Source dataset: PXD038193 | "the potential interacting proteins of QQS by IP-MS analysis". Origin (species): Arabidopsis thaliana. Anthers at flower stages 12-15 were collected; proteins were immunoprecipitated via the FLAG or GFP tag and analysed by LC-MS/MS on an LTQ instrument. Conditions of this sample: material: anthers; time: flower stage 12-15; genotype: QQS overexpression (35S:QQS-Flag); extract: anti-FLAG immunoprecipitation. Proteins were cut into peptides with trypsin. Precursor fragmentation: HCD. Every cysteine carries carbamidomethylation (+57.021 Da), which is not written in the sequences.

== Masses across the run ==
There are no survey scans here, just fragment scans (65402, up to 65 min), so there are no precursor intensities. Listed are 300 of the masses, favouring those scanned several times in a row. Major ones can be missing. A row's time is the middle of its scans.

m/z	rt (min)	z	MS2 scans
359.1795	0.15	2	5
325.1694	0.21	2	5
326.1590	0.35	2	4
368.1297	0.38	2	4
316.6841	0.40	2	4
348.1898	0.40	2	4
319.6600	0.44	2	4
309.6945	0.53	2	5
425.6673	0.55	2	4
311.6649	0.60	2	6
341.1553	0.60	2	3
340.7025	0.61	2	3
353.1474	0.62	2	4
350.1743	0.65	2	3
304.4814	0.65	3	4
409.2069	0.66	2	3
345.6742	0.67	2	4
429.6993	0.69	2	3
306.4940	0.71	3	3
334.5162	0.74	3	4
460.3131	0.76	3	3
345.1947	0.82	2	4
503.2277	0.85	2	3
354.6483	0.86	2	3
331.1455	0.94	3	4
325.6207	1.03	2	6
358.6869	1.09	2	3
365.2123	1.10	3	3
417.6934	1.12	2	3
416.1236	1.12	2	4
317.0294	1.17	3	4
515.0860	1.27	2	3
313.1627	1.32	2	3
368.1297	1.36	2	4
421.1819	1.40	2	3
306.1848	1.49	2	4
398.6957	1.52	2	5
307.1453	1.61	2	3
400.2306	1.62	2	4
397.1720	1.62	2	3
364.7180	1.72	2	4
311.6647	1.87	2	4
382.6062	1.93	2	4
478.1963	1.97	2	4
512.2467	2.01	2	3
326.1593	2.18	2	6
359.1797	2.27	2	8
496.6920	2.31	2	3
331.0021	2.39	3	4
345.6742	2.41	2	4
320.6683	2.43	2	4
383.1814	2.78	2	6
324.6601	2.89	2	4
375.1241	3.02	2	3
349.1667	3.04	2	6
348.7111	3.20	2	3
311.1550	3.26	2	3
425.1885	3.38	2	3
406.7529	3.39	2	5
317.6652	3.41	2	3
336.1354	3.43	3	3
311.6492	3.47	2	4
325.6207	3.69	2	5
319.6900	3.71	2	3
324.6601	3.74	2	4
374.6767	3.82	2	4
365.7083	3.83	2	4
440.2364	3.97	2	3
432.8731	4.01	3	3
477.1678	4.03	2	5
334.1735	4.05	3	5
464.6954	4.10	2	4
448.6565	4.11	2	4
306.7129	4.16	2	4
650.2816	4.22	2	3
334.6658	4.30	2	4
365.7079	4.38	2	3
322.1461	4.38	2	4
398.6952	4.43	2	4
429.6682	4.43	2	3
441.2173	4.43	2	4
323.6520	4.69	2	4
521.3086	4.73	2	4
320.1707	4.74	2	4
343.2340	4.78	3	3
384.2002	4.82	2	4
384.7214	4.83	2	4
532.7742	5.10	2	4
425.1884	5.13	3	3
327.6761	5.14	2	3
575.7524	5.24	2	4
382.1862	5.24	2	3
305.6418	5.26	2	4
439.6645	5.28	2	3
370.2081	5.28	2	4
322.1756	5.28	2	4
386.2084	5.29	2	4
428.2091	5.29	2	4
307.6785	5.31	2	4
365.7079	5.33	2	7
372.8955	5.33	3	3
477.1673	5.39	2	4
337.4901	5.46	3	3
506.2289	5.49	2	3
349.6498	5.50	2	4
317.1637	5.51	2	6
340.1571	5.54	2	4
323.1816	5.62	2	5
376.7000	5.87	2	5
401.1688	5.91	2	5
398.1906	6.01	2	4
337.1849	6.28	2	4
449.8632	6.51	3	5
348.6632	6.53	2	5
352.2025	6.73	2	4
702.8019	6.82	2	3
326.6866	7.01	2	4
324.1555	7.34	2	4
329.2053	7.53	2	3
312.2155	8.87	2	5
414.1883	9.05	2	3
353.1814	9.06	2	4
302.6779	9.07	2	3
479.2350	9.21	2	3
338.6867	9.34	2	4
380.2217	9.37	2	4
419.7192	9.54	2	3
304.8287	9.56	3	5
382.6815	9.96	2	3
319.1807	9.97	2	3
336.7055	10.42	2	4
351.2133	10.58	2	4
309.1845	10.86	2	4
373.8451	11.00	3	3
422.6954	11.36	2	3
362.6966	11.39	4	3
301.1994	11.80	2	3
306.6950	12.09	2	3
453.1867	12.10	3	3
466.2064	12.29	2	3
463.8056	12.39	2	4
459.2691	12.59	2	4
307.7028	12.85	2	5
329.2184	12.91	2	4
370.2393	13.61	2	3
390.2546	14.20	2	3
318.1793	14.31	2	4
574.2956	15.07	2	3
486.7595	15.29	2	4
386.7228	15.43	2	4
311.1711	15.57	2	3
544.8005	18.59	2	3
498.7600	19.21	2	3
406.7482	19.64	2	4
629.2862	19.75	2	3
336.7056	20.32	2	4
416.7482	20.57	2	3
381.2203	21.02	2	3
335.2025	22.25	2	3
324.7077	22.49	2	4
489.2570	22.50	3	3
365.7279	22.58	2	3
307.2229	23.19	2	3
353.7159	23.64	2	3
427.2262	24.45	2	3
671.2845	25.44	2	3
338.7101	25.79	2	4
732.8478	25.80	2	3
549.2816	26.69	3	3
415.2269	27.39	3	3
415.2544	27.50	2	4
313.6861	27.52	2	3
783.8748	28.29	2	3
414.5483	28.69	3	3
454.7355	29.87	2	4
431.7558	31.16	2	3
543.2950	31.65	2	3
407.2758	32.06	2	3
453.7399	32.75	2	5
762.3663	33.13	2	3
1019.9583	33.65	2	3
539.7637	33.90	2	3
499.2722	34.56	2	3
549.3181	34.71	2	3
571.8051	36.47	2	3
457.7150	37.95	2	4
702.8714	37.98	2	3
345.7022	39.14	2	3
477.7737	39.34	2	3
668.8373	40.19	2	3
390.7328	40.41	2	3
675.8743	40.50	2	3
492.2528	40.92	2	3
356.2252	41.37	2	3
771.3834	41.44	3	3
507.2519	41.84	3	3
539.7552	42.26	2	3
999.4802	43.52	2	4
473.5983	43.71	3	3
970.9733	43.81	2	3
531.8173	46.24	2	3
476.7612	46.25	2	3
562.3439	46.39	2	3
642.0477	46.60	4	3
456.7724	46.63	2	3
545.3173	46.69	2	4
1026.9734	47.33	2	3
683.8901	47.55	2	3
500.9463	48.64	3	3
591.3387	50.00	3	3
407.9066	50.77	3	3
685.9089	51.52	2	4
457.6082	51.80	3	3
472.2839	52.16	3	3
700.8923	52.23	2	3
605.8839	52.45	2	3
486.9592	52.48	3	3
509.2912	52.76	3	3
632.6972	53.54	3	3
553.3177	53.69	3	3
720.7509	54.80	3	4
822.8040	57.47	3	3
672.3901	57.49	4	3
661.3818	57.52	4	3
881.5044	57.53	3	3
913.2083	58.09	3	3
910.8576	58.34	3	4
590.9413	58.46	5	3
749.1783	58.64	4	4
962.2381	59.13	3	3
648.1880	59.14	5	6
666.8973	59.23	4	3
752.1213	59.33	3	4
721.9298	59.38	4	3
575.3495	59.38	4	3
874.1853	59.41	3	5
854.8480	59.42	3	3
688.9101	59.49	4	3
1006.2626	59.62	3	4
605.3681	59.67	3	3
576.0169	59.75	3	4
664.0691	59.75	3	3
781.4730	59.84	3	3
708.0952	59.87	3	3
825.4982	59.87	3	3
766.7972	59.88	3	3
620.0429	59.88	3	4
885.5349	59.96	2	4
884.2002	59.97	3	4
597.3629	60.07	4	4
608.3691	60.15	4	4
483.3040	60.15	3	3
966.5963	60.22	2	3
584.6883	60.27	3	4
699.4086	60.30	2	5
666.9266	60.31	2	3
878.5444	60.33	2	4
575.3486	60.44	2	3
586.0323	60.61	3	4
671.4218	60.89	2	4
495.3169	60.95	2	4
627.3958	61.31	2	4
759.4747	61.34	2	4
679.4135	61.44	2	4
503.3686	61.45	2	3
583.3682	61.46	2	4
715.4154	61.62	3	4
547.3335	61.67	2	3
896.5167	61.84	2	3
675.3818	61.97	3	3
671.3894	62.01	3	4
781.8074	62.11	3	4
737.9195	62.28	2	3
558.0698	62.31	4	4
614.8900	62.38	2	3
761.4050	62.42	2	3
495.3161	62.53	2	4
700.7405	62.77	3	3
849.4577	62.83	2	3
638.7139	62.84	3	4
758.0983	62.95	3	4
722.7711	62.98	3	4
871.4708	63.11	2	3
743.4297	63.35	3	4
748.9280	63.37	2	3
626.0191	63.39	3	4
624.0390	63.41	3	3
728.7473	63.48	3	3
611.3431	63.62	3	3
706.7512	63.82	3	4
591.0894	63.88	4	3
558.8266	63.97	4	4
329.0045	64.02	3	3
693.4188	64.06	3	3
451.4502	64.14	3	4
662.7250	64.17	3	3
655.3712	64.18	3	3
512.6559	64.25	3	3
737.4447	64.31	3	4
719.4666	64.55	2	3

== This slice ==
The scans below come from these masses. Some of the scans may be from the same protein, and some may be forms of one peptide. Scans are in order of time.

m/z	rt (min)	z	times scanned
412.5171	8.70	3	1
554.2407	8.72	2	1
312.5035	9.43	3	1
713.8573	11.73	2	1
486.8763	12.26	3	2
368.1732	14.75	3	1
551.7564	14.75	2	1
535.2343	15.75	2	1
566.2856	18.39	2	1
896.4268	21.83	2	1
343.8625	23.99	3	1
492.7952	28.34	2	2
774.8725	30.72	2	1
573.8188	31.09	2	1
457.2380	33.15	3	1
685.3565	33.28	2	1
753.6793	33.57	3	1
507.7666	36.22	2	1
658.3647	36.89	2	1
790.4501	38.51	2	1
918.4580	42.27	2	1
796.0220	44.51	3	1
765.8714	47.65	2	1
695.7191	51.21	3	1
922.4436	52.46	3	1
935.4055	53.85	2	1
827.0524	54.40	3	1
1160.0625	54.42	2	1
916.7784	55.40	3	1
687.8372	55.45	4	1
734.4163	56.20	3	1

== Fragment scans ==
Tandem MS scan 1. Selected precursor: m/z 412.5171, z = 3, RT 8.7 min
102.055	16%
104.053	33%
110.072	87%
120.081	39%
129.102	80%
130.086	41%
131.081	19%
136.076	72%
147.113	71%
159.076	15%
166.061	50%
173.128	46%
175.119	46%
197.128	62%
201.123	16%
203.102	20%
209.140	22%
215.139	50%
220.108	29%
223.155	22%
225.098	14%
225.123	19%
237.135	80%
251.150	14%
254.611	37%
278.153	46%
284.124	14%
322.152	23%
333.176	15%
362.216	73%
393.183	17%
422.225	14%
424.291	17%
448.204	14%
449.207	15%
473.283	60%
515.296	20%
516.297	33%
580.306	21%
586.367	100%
Peak assignments:
m/z 147.113: y1
m/z 278.153: y2
m/z 322.152: b3
m/z 254.611: b5^2+
m/z 129.102: y1-H2O
m/z 130.086: y1-NH3
m/z 104.053: imm. M
m/z 110.072: imm. H
m/z 136.076: imm. Y
Best match: PSHADATYDMK - confident

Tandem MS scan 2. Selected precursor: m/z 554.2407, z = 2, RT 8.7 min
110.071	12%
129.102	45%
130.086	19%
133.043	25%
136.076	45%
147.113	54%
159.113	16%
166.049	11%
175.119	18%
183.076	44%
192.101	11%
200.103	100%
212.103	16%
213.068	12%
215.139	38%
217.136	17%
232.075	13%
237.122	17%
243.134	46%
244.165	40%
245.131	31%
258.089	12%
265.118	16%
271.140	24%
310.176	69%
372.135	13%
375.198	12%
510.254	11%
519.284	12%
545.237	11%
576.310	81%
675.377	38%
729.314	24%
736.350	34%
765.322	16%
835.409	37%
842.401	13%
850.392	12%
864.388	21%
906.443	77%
Peak assignments:
m/z 147.113: y1
m/z 510.254: y4
m/z 736.350: y6
m/z 850.392: y7
m/z 258.089: b2
m/z 372.135: b3
m/z 129.102: y1-H2O
m/z 130.086: y1-NH3
m/z 133.043: a1
m/z 545.237: prec-H2O^2+
m/z 136.076: imm. Y
Best match: CPNPEYAEK - confident

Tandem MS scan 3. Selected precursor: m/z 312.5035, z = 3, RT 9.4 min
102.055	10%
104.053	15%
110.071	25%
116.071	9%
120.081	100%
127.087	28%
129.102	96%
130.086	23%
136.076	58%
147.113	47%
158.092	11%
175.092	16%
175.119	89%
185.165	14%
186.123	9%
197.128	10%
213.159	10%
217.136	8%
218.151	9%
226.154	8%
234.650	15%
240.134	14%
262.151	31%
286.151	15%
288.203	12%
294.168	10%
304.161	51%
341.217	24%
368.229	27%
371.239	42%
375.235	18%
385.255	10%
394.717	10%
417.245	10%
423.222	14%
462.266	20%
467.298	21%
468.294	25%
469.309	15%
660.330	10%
Peak assignments:
m/z 175.119: y1
m/z 304.161: y2
m/z 417.245: y3
m/z 660.330: y5
m/z 394.717: y6^2+
m/z 158.092: y1-NH3
m/z 286.151: y2-H2O
m/z 102.055: imm. E
m/z 120.081: imm. F
Best match: FKNELER - confident
Probably mixed in: KPAAVPPVR, 3+, precursor 312.20. Ions: b2 226.154, b4 368.229, y3 371.239, b5 467.298, y4 468.294

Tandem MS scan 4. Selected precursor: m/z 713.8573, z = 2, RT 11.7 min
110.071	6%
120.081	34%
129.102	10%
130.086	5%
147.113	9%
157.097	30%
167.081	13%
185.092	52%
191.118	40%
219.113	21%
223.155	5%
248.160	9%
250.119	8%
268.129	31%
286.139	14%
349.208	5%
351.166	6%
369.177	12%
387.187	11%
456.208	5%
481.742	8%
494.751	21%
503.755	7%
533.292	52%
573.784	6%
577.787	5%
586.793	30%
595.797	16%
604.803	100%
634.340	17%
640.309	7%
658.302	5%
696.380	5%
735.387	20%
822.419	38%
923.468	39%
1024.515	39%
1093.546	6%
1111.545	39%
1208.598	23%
Peak assignments:
m/z 147.113: y1
m/z 248.160: y2
m/z 349.208: y3
m/z 533.292: y5
m/z 634.340: y6
m/z 735.387: y7
m/z 822.419: y8
m/z 923.468: y9
m/z 1024.515: y10
m/z 1111.545: y11
m/z 1208.598: y12
m/z 604.803: y12^2+
m/z 219.113: b2
m/z 129.102: y1-H2O
m/z 130.086: y1-NH3
m/z 503.755: y10-H2O^2+
m/z 595.797: y12-H2O^2+
m/z 191.118: a2
m/z 157.097: internal PS-CO
m/z 167.081: internal PS-H2O
m/z 185.092: internal PS
m/z 268.129: internal PST-H2O
m/z 286.139: internal PST
m/z 387.187: internal PSTT
m/z 120.081: imm. F
Best match: FAPSTTSTTPSTTK - confident

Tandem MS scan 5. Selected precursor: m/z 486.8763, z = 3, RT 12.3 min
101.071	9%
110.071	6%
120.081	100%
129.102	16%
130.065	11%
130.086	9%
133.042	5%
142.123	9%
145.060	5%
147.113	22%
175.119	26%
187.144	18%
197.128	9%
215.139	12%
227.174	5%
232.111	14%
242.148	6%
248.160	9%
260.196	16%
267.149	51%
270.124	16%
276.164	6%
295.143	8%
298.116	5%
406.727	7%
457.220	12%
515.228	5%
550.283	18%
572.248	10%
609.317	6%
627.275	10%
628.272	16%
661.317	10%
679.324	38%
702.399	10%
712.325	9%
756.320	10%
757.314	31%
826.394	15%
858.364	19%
Peak assignments:
m/z 147.113: y1
m/z 248.160: y2
m/z 457.220: y9^2+
m/z 572.248: y11^2+
m/z 129.102: y1-H2O
m/z 130.086: y1-NH3
m/z 298.116: b2-H2O
m/z 110.071: imm. H
Best match: EWDDGAEHDGVTK - probable

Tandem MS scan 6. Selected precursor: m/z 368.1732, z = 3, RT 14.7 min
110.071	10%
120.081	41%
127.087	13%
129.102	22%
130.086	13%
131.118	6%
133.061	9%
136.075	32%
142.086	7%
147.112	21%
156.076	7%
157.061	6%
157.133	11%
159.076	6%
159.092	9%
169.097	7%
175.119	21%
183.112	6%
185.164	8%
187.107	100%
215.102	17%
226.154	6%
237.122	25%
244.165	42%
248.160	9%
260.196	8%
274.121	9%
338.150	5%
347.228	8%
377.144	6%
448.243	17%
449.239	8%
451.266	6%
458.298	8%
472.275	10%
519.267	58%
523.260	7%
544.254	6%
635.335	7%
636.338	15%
Peak assignments:
m/z 147.112: y1
m/z 544.254: y4
m/z 338.150: y5^2+
m/z 129.102: y1-H2O
m/z 130.086: y1-NH3
m/z 110.071: imm. H
Best match: DQALMHEMK - probable

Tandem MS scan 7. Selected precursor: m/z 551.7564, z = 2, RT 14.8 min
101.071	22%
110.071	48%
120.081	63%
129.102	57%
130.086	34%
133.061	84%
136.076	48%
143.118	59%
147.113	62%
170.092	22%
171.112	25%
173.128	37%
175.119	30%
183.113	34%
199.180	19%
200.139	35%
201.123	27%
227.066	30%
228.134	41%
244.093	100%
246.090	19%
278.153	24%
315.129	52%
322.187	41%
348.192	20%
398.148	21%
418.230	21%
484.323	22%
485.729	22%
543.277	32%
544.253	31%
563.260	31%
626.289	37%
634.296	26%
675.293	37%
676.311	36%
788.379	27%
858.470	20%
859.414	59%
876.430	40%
Peak assignments:
m/z 147.113: y1
m/z 278.153: y2
m/z 544.253: y4
m/z 675.293: y5
m/z 788.379: y6
m/z 859.414: y7
m/z 244.093: b2
m/z 315.129: b3
m/z 129.102: y1-H2O
m/z 130.086: y1-NH3
m/z 485.729: y8-NH3^2+
m/z 227.066: b2-NH3
m/z 398.148: internal MHE
m/z 101.071: imm. Q
m/z 110.071: imm. H
Best match: DQALMHEMK - confident

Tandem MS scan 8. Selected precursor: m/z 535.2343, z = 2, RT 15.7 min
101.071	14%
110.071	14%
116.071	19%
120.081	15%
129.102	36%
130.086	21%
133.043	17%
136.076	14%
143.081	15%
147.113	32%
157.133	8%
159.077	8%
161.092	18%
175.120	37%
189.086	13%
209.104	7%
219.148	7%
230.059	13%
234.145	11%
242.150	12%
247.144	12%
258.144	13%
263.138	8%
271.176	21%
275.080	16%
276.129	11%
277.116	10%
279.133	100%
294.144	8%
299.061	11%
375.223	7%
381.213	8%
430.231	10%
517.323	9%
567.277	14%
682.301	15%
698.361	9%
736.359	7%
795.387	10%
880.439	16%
Peak assignments:
m/z 147.113: y1
m/z 234.145: y2
m/z 381.213: y3
m/z 567.277: y5
m/z 682.301: y6
m/z 795.387: y7
m/z 275.080: b2
m/z 129.102: y1-H2O
m/z 130.086: y1-NH3
m/z 133.043: a1
m/z 120.081: imm. F
Best match: CNIDGEFSK - confident

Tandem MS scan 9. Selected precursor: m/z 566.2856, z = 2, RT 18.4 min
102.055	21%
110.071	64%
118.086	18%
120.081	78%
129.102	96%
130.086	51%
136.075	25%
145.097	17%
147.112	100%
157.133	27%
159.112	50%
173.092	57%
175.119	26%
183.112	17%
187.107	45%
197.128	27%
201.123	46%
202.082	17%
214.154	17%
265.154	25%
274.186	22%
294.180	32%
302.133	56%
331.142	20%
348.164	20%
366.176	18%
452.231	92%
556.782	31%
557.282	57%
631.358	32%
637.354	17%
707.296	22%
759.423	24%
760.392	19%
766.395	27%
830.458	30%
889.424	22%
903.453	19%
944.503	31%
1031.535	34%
Peak assignments:
m/z 147.112: y1
m/z 294.180: y2
m/z 637.354: y5
m/z 766.395: y6
m/z 903.453: y7
m/z 452.231: y7^2+
m/z 366.176: b3
m/z 129.102: y1-H2O
m/z 130.086: y1-NH3
m/z 348.164: b3-H2O
m/z 707.296: b6-H2O
m/z 102.055: a1
m/z 201.123: a2
m/z 557.282: prec-H2O^2+
m/z 110.071: imm. H
m/z 120.081: imm. F
Best match: EVHETELFK - confident

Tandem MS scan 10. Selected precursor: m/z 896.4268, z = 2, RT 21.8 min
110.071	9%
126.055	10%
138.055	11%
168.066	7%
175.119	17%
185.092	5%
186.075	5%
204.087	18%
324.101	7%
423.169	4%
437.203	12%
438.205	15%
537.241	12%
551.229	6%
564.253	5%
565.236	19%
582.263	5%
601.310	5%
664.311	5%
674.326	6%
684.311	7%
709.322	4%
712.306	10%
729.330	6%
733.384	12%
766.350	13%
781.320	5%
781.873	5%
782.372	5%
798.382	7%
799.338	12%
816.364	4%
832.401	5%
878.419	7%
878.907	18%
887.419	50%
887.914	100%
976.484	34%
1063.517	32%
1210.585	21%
Peak assignments:
m/z 175.119: y1
m/z 709.322: y6
m/z 766.350: y7
m/z 976.484: y9
m/z 1063.517: y10
m/z 1210.585: y11
m/z 674.326: y12^2+
m/z 781.873: y15^2+
m/z 832.401: y16^2+
m/z 582.263: b6
m/z 729.330: b7
m/z 816.364: b8
m/z 564.253: b6-H2O
m/z 565.236: b6-NH3
m/z 712.306: b7-NH3
m/z 799.338: b8-NH3
m/z 887.419: prec-H2O^2+
m/z 887.914: prec-NH3^2+
m/z 185.092: internal SP
m/z 110.071: imm. H
m/z 782.372: y15^2+ isotope
Best match: QTGTGHFSPIGGYNAER - confident

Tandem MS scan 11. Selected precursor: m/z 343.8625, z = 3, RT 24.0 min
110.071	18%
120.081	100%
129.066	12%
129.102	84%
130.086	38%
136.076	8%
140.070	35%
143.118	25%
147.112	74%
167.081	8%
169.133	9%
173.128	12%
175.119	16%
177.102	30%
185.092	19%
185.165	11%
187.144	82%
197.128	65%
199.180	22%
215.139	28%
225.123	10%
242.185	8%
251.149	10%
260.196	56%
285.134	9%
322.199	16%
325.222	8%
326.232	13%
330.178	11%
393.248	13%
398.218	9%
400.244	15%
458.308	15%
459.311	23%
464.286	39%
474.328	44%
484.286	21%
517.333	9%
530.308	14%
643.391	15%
Peak assignments:
m/z 147.112: y1
m/z 393.248: y3
m/z 197.128: y3^2+
m/z 530.308: y4
m/z 643.391: y5
m/z 322.199: y5^2+
m/z 400.244: y7^2+
m/z 129.102: y1-H2O
m/z 130.086: y1-NH3
m/z 398.218: internal LHF
m/z 110.071: imm. H
m/z 120.081: imm. F
Best match: ETGVLHFVK - confident

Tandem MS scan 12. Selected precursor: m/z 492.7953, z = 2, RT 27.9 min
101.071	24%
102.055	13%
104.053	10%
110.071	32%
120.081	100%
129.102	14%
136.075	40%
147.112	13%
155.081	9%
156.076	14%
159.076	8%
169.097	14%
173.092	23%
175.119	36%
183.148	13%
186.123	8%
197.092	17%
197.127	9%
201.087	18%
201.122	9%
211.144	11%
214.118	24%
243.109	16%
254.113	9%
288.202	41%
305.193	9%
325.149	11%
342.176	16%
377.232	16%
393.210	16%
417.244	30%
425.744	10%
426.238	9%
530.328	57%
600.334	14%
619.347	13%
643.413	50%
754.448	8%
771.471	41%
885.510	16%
Peak assignments:
m/z 175.119: y1
m/z 288.202: y2
m/z 417.244: y3
m/z 530.328: y4
m/z 643.413: y5
m/z 771.471: y6
m/z 885.510: y7
m/z 214.118: b2
m/z 342.176: b3
m/z 754.448: y6-NH3
m/z 377.232: y6-H2O^2+
m/z 197.092: b2-NH3
m/z 325.149: b3-NH3
m/z 186.123: a2
m/z 243.109: internal NQ
m/z 101.071: imm. Q
m/z 102.055: imm. E
Best match: VNQLIEIR - confident

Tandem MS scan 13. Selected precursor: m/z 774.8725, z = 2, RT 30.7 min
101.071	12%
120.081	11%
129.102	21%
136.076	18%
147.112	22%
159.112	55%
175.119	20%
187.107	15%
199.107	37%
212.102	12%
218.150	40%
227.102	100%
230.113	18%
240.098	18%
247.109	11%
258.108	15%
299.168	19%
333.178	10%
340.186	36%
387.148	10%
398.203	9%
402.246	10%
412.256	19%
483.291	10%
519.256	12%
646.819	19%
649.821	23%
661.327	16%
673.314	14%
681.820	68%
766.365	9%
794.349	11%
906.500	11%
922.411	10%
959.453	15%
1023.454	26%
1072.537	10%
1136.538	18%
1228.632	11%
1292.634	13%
Peak assignments:
m/z 147.112: y1
m/z 218.150: y2
m/z 333.178: y3
m/z 519.256: y4
m/z 794.349: y6
m/z 922.411: y7
m/z 1023.454: y8
m/z 1136.538: y9
m/z 681.820: y11^2+
m/z 187.107: b2
m/z 129.102: y1-H2O
m/z 959.453: y8-CH4SO
m/z 1072.537: y9-CH4SO
m/z 649.821: y11-CH4SO^2+
m/z 673.314: y11-NH3^2+
m/z 159.112: a2
m/z 766.365: prec-NH3^2+
m/z 340.186: internal PEL
m/z 101.071: imm. Q
Best match: SVPELTQQM[Oxidation]WDAK - confident

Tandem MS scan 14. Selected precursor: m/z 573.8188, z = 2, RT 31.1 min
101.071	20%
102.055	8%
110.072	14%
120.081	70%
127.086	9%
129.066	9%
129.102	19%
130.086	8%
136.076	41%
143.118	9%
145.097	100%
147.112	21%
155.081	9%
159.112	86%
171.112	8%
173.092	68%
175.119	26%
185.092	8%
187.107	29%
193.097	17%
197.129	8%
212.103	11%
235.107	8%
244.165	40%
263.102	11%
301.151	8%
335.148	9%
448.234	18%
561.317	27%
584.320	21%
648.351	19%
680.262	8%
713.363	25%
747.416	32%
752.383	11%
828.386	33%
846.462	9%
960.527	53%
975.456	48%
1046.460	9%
Peak assignments:
m/z 175.119: y1
m/z 648.351: y5
m/z 747.416: y6
m/z 960.527: y9
m/z 187.107: b2
m/z 301.151: b4
m/z 159.112: a2
Best match: SVGGVVTCIVR - confident

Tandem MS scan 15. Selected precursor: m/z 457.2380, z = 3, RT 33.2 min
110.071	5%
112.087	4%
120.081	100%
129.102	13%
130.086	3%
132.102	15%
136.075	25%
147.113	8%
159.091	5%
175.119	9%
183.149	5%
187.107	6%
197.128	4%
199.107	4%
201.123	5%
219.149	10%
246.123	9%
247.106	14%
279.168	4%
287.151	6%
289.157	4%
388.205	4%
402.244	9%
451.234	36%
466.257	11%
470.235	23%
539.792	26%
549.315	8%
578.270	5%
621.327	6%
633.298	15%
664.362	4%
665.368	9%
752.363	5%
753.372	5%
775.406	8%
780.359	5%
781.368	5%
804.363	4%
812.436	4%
Peak assignments:
m/z 175.119: y1
m/z 289.157: y2
m/z 402.244: y3
m/z 549.315: y4
m/z 775.406: y6
m/z 388.205: y6^2+
m/z 466.257: y7^2+
m/z 539.792: y8^2+
m/z 621.327: y9^2+
m/z 578.270: b4-NH3
m/z 804.363: b6-NH3
m/z 451.234: prec-H2O^3+
m/z 112.087: imm. R-NH3
m/z 120.081: imm. F
m/z 136.075: imm. Y
Best match: QYFRPEFLNR - confident

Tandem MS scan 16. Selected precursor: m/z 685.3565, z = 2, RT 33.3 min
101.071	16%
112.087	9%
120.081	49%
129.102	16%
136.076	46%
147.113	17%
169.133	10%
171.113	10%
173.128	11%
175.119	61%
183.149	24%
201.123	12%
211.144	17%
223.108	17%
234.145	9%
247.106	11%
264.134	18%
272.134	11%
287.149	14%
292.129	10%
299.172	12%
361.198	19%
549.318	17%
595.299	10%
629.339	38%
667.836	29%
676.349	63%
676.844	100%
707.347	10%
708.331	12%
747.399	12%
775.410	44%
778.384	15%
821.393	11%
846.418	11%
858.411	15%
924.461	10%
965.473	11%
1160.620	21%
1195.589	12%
The same neutral mass as scan 15, at another charge and at about the same time. The peaks in common include scan 15's y1, y4 and y6.
Peak assignments:
m/z 175.119: y1
m/z 549.318: y4
m/z 775.410: y6
m/z 292.129: b2
m/z 595.299: b4
m/z 821.393: b6
m/z 1195.589: b9
m/z 272.134: y2-NH3
m/z 101.071: a1
m/z 264.134: a2
m/z 676.349: prec-H2O^2+
m/z 676.844: prec-NH3^2+
m/z 112.087: imm. R-NH3
m/z 120.081: imm. F
m/z 136.076: imm. Y
Best match: QYFRPEFLNR - probable

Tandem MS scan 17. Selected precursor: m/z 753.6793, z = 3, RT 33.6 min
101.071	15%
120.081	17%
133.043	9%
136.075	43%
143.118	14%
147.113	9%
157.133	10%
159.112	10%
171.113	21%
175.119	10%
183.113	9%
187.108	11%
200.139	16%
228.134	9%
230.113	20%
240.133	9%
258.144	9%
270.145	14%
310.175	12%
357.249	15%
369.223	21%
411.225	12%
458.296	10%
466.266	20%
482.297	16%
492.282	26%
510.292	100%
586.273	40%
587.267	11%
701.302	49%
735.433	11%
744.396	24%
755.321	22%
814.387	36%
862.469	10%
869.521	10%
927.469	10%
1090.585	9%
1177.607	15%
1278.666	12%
Peak assignments:
m/z 175.119: y1
m/z 369.223: y3
m/z 586.273: y5
m/z 701.302: y6
m/z 814.387: y7
m/z 927.469: y8
m/z 187.108: b2
m/z 270.145: b3-H2O
m/z 159.112: a2
m/z 120.081: imm. F
m/z 133.043: imm. C(cam)
Best match: VSTFGESHGGGVGCIIDGCPPR - probable

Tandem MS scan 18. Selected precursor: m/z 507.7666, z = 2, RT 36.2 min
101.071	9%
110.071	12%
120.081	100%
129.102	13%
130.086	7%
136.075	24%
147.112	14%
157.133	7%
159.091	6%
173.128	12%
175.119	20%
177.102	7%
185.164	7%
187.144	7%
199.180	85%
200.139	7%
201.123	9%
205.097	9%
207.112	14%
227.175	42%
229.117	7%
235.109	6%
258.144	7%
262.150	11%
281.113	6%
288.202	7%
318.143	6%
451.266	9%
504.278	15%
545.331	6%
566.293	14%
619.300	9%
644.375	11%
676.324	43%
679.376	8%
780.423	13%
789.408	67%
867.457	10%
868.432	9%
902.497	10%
Peak assignments:
m/z 175.119: y1
m/z 288.202: y2
m/z 451.266: y3
m/z 566.293: y4
m/z 679.376: y5
m/z 780.423: y6
m/z 867.457: y7
m/z 235.109: b2
m/z 318.143: b3-H2O
m/z 207.112: a2
m/z 120.081: imm. F
m/z 136.075: imm. Y
Best match: FSTLDYLR - confident

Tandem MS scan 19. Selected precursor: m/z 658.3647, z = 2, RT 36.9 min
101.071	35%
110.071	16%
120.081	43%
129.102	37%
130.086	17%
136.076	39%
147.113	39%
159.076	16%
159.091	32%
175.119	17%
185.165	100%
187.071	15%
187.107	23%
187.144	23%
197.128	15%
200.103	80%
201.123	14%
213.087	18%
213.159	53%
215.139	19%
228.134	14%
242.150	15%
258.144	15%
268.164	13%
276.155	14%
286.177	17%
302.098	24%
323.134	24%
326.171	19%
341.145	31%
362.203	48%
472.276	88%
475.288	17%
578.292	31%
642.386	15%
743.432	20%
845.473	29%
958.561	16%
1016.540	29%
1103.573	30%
Peak assignments:
m/z 147.113: y1
m/z 276.155: y2
m/z 472.276: y4
m/z 642.386: y6
m/z 743.432: y7
m/z 1016.540: y9
m/z 1103.573: y10
m/z 213.159: b2
m/z 129.102: y1-H2O
m/z 130.086: y1-NH3
m/z 258.144: y2-H2O
m/z 185.165: a2
m/z 268.164: internal GIP
m/z 326.171: internal PVE
m/z 159.091: imm. W
Best match: IVSSWTGIPVEK - confident

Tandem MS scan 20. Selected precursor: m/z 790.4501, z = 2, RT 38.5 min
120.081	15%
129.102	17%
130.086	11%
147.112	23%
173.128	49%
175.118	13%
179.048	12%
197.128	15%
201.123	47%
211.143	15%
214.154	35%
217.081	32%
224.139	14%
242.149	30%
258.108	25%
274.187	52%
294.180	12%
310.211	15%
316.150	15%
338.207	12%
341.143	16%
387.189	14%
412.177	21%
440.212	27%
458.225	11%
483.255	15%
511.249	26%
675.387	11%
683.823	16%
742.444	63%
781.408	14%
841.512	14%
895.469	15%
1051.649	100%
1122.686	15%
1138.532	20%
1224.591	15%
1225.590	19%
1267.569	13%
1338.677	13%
Peak assignments:
m/z 147.112: y1
m/z 742.444: y7
m/z 841.512: y8
m/z 1051.649: y10
m/z 1122.686: y11
m/z 201.123: b2
m/z 387.189: b4
m/z 458.225: b5
m/z 129.102: y1-H2O
m/z 130.086: y1-NH3
m/z 440.212: b5-H2O
m/z 511.249: b6-H2O
m/z 173.128: a2
m/z 197.128: internal VP
m/z 211.143: internal PI
m/z 214.154: internal QL-CO
m/z 242.149: internal QL
m/z 258.108: internal ADA
m/z 310.211: internal PIV
m/z 483.255: internal PVSAQ
Best match: TVADAAPIVPVSAQLK - probable

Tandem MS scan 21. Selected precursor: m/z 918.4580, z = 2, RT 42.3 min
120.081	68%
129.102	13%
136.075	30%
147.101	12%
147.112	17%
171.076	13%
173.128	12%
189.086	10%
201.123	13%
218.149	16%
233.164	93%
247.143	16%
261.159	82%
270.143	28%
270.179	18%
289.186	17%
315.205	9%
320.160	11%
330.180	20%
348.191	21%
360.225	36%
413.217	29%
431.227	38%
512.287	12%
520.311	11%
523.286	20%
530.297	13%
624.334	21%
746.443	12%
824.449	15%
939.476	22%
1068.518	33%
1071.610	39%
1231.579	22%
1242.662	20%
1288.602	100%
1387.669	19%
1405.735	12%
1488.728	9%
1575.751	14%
Peak assignments:
m/z 147.112: y1
m/z 218.149: y2
m/z 289.186: y3
m/z 360.225: y4
m/z 523.286: y5
m/z 624.334: y6
m/z 824.449: y8
m/z 939.476: y9
m/z 1068.518: y10
m/z 1231.579: y11
m/z 1288.602: y12
m/z 1387.669: y13
m/z 1488.728: y14
m/z 1575.751: y15
m/z 261.159: b2
m/z 348.191: b3
m/z 129.102: y1-H2O
m/z 201.123: y2-NH3
m/z 330.180: b3-H2O
m/z 431.227: b4-H2O
m/z 530.297: b5-H2O
m/z 233.164: a2
m/z 171.076: internal ST-H2O
m/z 189.086: internal ST
m/z 320.160: internal VGY
m/z 120.081: imm. F
m/z 136.075: imm. Y
Best match: FLSTVGYEDSLTYAAAK - confident

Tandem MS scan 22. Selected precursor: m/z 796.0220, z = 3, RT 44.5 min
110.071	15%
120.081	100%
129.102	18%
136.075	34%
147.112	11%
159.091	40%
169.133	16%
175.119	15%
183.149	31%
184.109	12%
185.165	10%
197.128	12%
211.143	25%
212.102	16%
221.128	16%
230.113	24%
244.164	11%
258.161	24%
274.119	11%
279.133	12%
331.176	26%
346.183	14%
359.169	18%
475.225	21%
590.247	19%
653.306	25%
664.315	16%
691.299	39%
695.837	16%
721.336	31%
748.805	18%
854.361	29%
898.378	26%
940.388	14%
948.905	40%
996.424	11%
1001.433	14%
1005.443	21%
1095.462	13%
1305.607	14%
Peak assignments:
m/z 175.119: y1
m/z 346.183: y3
m/z 475.225: y4
m/z 590.247: y5
m/z 691.299: y6
m/z 854.361: y7
m/z 1001.433: y8
m/z 748.805: y12^2+
m/z 898.378: y15^2+
m/z 948.905: y16^2+
m/z 1005.443: y17^2+
m/z 230.113: b3
m/z 940.388: y16-NH3^2+
m/z 212.102: b3-H2O
m/z 359.169: b4-H2O
m/z 110.071: imm. H
m/z 120.081: imm. F
m/z 136.075: imm. Y
Best match: AGTFLTGLEHNDEFYTDENGR - confident

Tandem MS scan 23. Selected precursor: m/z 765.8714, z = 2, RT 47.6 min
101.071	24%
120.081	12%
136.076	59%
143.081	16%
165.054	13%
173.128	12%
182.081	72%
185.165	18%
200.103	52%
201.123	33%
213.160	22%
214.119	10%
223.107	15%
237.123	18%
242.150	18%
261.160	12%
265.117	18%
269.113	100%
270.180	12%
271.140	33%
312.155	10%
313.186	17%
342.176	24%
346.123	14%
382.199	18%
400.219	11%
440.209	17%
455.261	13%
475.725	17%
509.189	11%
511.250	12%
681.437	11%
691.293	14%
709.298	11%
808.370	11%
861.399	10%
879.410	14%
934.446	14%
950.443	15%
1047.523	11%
Peak assignments:
m/z 182.081: y1
m/z 269.113: y2
m/z 382.199: y3
m/z 265.117: b2
m/z 509.189: b4
m/z 709.298: b6
m/z 808.370: b7
m/z 879.410: b8
m/z 950.443: b9
m/z 691.293: b6-H2O
m/z 861.399: b8-H2O
m/z 237.123: a2
m/z 143.081: internal AA
m/z 173.128: internal SL-CO
m/z 185.165: internal LV-CO
m/z 200.103: internal AQ
m/z 201.123: internal SL
m/z 213.160: internal LV
m/z 214.119: internal AAA
m/z 242.150: internal QL
m/z 271.140: internal AAQ
m/z 313.186: internal AQL
m/z 342.176: internal AAAQ
m/z 346.123: internal TDE
m/z 400.219: internal AQLS
m/z 101.071: imm. Q
m/z 136.076: imm. Y
Best match: YTDESLVAAAQLSY - confident

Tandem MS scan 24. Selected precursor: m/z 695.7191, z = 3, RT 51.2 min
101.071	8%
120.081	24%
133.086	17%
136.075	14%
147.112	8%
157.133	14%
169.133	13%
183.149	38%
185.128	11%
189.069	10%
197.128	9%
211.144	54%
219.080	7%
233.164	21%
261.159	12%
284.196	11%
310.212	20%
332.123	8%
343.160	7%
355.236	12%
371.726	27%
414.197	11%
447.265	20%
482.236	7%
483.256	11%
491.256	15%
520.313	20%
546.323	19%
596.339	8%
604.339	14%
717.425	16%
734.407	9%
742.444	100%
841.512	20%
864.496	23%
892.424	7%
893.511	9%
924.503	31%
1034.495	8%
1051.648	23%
Compared with scan 20, the neutral mass is about 505.25 Da heavier. Shared peaks include that scan's y1, y7, y8 and y10. Moved by the same mass: scan 20's b4 to 892.424 (b8 here).
Peak assignments:
m/z 147.112: y1
m/z 546.323: y5
m/z 742.444: y7
m/z 371.726: y7^2+
m/z 841.512: y8
m/z 1051.648: y10
m/z 261.159: b2
m/z 892.424: b8
m/z 1034.495: b10
m/z 233.164: a2
m/z 310.212: internal PIV
m/z 483.256: internal PVSAQ
m/z 596.339: internal PVSAQL
m/z 101.071: imm. Q
m/z 120.081: imm. F
Best match: FIMNTVADAAPIVPVSAQLK - probable

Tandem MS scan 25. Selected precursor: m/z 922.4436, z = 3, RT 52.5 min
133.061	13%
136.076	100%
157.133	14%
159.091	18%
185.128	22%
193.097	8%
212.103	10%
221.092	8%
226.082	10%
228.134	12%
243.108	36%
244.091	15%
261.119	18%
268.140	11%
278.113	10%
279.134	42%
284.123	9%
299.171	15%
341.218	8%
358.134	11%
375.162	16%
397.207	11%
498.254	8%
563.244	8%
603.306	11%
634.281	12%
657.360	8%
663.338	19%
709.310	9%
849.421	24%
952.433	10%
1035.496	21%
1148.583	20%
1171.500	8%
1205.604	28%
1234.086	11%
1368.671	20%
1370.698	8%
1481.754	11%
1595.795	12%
Peak assignments:
m/z 709.310: y5
m/z 952.433: y8
m/z 185.128: b2
m/z 299.171: b3
m/z 157.133: a2
Best match: LANPTFGDLN[Deamidated]HLISATM[Oxidation]SGVTCCLR - unlikely or LANPTFGDLNHLISATM[Oxidation]SGVTCCLR isolated at M+1 - unlikely or LAN[Deamidated]PTFGDLNHLISATM[Oxidation]SGVTCCLR - unlikely

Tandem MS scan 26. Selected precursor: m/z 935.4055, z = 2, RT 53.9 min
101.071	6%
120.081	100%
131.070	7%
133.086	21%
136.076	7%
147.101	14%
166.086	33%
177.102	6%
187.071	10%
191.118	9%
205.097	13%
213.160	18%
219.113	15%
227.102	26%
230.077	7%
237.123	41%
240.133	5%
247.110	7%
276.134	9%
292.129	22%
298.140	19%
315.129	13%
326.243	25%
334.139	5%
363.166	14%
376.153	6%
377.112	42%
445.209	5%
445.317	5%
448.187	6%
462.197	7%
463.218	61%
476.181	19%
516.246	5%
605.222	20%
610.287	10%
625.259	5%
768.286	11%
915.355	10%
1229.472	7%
Peak assignments: no assignments
Best match: unidentified

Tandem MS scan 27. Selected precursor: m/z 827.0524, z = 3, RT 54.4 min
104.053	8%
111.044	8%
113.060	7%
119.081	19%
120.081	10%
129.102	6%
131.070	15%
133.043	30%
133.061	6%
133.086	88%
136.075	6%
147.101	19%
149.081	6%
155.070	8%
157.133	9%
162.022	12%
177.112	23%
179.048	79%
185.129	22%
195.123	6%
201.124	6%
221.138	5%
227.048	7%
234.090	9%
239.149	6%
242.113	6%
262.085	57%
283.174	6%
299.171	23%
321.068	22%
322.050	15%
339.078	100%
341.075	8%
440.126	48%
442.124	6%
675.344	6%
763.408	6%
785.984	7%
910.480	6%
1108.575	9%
Peak assignments:
m/z 179.048: y1
m/z 339.078: y2
m/z 440.126: y3
m/z 185.129: b2
m/z 299.171: b3
m/z 321.068: y2-H2O
m/z 157.133: a2
m/z 201.124: internal IS
m/z 234.090: internal TC-CO
m/z 262.085: internal TC
m/z 104.053: imm. M
m/z 120.081: imm. F
m/z 133.043: imm. C(cam)
Best match: LANPTFGDLNHLISATMSGVTCC - possible

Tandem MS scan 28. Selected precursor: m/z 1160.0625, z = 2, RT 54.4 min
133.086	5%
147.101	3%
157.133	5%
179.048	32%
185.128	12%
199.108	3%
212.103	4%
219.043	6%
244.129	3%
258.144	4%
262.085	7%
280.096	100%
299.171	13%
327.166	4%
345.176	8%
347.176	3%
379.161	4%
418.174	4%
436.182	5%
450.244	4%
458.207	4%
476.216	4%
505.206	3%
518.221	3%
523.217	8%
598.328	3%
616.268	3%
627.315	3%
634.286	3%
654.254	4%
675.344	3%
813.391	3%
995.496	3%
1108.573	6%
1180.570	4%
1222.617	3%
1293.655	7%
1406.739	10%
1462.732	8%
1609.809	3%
Peak assignments:
m/z 179.048: y1
m/z 280.096: y2
m/z 379.161: y3
m/z 436.182: y4
m/z 523.217: y5
m/z 654.254: y6
m/z 185.128: b2
m/z 299.171: b3
m/z 1180.570: b11
m/z 1293.655: b12
m/z 1406.739: b13
m/z 262.085: y2-H2O
m/z 418.174: y4-H2O
m/z 505.206: y5-H2O
m/z 627.315: b6-NH3
m/z 157.133: a2
m/z 199.108: internal PT
m/z 212.103: internal NP
m/z 244.129: internal SGV
m/z 258.144: internal GVT
m/z 345.176: internal SGVT
m/z 518.221: internal PTFGD
Best match: LANPTFGDLNHLISATMSGVTC - confident

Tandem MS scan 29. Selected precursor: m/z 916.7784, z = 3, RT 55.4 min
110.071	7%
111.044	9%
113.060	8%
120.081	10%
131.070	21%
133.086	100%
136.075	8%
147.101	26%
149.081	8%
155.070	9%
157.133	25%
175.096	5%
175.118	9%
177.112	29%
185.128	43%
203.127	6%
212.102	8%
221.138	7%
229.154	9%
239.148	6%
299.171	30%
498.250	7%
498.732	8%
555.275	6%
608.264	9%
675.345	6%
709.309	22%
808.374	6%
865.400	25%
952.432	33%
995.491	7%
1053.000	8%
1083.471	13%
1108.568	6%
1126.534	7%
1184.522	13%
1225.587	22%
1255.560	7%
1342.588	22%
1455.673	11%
Against scan 28, the neutral mass is about 429.20 Da heavier. Recurring here: scan 28's b2 and b3. Shifted by that mass: that scan's y1 to 608.264 (y4 here), y2 to 709.309 (y5 here), y3 to 808.374 (y6 here), y4 to 865.400 (y7 here), y5 to 952.432 (y8 here).
Peak assignments:
m/z 175.118: y1
m/z 608.264: y4
m/z 709.309: y5
m/z 808.374: y6
m/z 865.400: y7
m/z 952.432: y8
m/z 1083.471: y9
m/z 1184.522: y10
m/z 1255.560: y11
m/z 1342.588: y12
m/z 1455.673: y13
m/z 1053.000: y19^2+
m/z 1126.534: y20^2+
m/z 1225.587: y22^2+
m/z 185.128: b2
m/z 299.171: b3
m/z 157.133: a2
m/z 212.102: internal NP
m/z 110.071: imm. H
m/z 120.081: imm. F
Best match: LANPTFGDLNHLISATMSGVTCCLR - confident

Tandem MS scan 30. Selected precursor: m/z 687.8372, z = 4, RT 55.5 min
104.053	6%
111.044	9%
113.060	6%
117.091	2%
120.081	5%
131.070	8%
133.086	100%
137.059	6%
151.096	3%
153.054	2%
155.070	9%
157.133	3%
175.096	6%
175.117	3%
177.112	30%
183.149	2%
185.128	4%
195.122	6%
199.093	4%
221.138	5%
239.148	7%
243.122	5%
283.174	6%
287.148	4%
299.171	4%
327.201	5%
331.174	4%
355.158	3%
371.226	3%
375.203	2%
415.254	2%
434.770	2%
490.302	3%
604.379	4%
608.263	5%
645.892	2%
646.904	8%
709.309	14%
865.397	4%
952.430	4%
The same neutral mass as scan 29, in a different charge state and at about the same time. The peaks in common include that scan's b2, b3, y1, y4, y5, y7 and y8.
Peak assignments:
m/z 175.117: y1
m/z 608.263: y4
m/z 709.309: y5
m/z 355.158: y5^2+
m/z 865.397: y7
m/z 952.430: y8
m/z 185.128: b2
m/z 299.171: b3
m/z 157.133: a2
m/z 104.053: imm. M
m/z 120.081: imm. F
Best match: LANPTFGDLNHLISATMSGVTCCLR - probable

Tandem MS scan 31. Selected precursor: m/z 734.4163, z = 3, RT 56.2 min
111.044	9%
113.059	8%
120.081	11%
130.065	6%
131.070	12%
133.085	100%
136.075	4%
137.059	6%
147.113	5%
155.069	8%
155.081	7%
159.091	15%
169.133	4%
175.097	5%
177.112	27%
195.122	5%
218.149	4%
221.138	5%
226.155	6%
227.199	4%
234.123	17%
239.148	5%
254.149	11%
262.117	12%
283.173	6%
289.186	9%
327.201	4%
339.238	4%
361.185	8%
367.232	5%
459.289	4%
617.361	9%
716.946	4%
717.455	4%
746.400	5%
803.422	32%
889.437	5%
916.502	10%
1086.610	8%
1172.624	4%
Peak assignments:
m/z 147.113: y1
m/z 218.149: y2
m/z 289.186: y3
m/z 459.289: y5
m/z 617.361: y7
m/z 746.400: y8
m/z 803.422: y9
m/z 916.502: y10
m/z 1086.610: y12
m/z 262.117: b2
m/z 361.185: b3
m/z 889.437: b8
m/z 1172.624: b11
m/z 234.123: a2
m/z 120.081: imm. F
Best match: NFVGTEQILLGLIGEGTGIAAK - probable

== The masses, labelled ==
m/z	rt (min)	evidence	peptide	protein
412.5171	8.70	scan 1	PSHADATYDMK	EMB1144
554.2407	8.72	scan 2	CPNPEYAEK	EMB1144
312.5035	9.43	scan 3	FKNELER	protein-synthesizing GTPase (A0A384KBB6)
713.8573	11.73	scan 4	FAPSTTSTTPSTTK	MBP1
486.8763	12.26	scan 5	EWDDGAEHDGVTK	MBP1
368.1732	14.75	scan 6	DQALMHEMK	PCS1
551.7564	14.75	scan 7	DQALMHEMK	PCS1
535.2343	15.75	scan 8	CNIDGEFSK	BCAT3
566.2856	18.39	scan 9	EVHETELFK	PCS1
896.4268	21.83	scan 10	QTGTGHFSPIGGYNAER	PCS1 (or a close relative)
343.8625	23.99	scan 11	ETGVLHFVK	DAPF
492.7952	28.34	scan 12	VNQLIEIR	protein-synthesizing GTPase (A0A384KBB6)
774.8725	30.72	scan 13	SVPELTQQM[Oxidation]WDAK	TUBB9 (or a close relative)
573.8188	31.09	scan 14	SVGGVVTCIVR	EMB1144
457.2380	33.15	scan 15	QYFRPEFLNR	CLPC1 (or a close relative)
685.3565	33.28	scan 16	QYFRPEFLNR	CLPC1 (or a close relative)
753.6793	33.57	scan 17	VSTFGESHGGGVGCIIDGCPPR	EMB1144
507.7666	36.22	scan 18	FSTLDYLR	hypothetical protein (A0A7G2EYR3)
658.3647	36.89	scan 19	IVSSWTGIPVEK	CLPC1
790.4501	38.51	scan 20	TVADAAPIVPVSAQLK	protein-synthesizing GTPase (A0A384KBB6)
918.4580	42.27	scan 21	FLSTVGYEDSLTYAAAK	PCS1
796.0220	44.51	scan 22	AGTFLTGLEHNDEFYTDENGR	EMB1144
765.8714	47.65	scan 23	YTDESLVAAAQLSY	CLPC1
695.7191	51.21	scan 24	FIMNTVADAAPIVPVSAQLK	protein-synthesizing GTPase (A0A384KBB6)
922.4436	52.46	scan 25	LANPTFGDLN[Deamidated]HLISATM[Oxidation]SGVTCCLR (only a guess)	TUBB9 (or a close relative), if the peptide is right
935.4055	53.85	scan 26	unassigned	-
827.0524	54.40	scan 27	LANPTFGDLNHLISATMSGVTCC (uncertain)	TUBB9 (or a close relative), if the peptide is right
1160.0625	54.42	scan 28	LANPTFGDLNHLISATMSGVTC	TUBB9 (or a close relative)
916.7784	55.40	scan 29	LANPTFGDLNHLISATMSGVTCCLR	TUBB9 (or a close relative)
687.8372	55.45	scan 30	LANPTFGDLNHLISATMSGVTCCLR	TUBB9 (or a close relative)
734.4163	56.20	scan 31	NFVGTEQILLGLIGEGTGIAAK	CLPC1 (or a close relative)

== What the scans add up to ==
- Scans 1, 2, 14, 17 and 22: 5 peptides of Chorismate synthase, chloroplastic (EMB1144, P57720). These scans cover residues 61-82, 153-163, 236-244, 258-268 and 306-326 of its 436 residues.
- Scans 3, 12, 20 and 24: 4 peptides of protein-synthesizing GTPase (At1g04170, A0A384KBB6). These scans cover residues 61-67, 203-222 and 283-290 of its 465 residues.
- Scans 4 and 5: 2 peptides of Myrosinase-binding protein 1 (MBP1, O65187). These scans cover residues 19-31 and 298-311 of its 462 residues.
- Scans 6, 7, 9, 10 and 21: 4 peptides of Glutathione gamma-glutamylcysteinyltransferase 1 (PCS1, Q9S7Z3). These scans cover residues 157-173, 311-319, 324-340 and 434-442 of its 485 residues. 1 of the peptides could also come from a close relative.
- Scans 13, 28, 29 and 30: 3 peptides of Tubulin beta-9 chain (TUBB9, P29517). These scans cover residues 217-241 and 285-297 of its 444 residues. Each could also come from a close relative. Scans 25 and 27 may belong here too.
- Scans 15, 16, 19, 23 and 31: 4 peptides of Chaperone protein ClpC1, chloroplastic (CLPC1, Q9FI56). These scans cover residues 119-140, 460-473, 579-590 and 798-807 of its 929 residues. 2 of the peptides could also come from a close relative.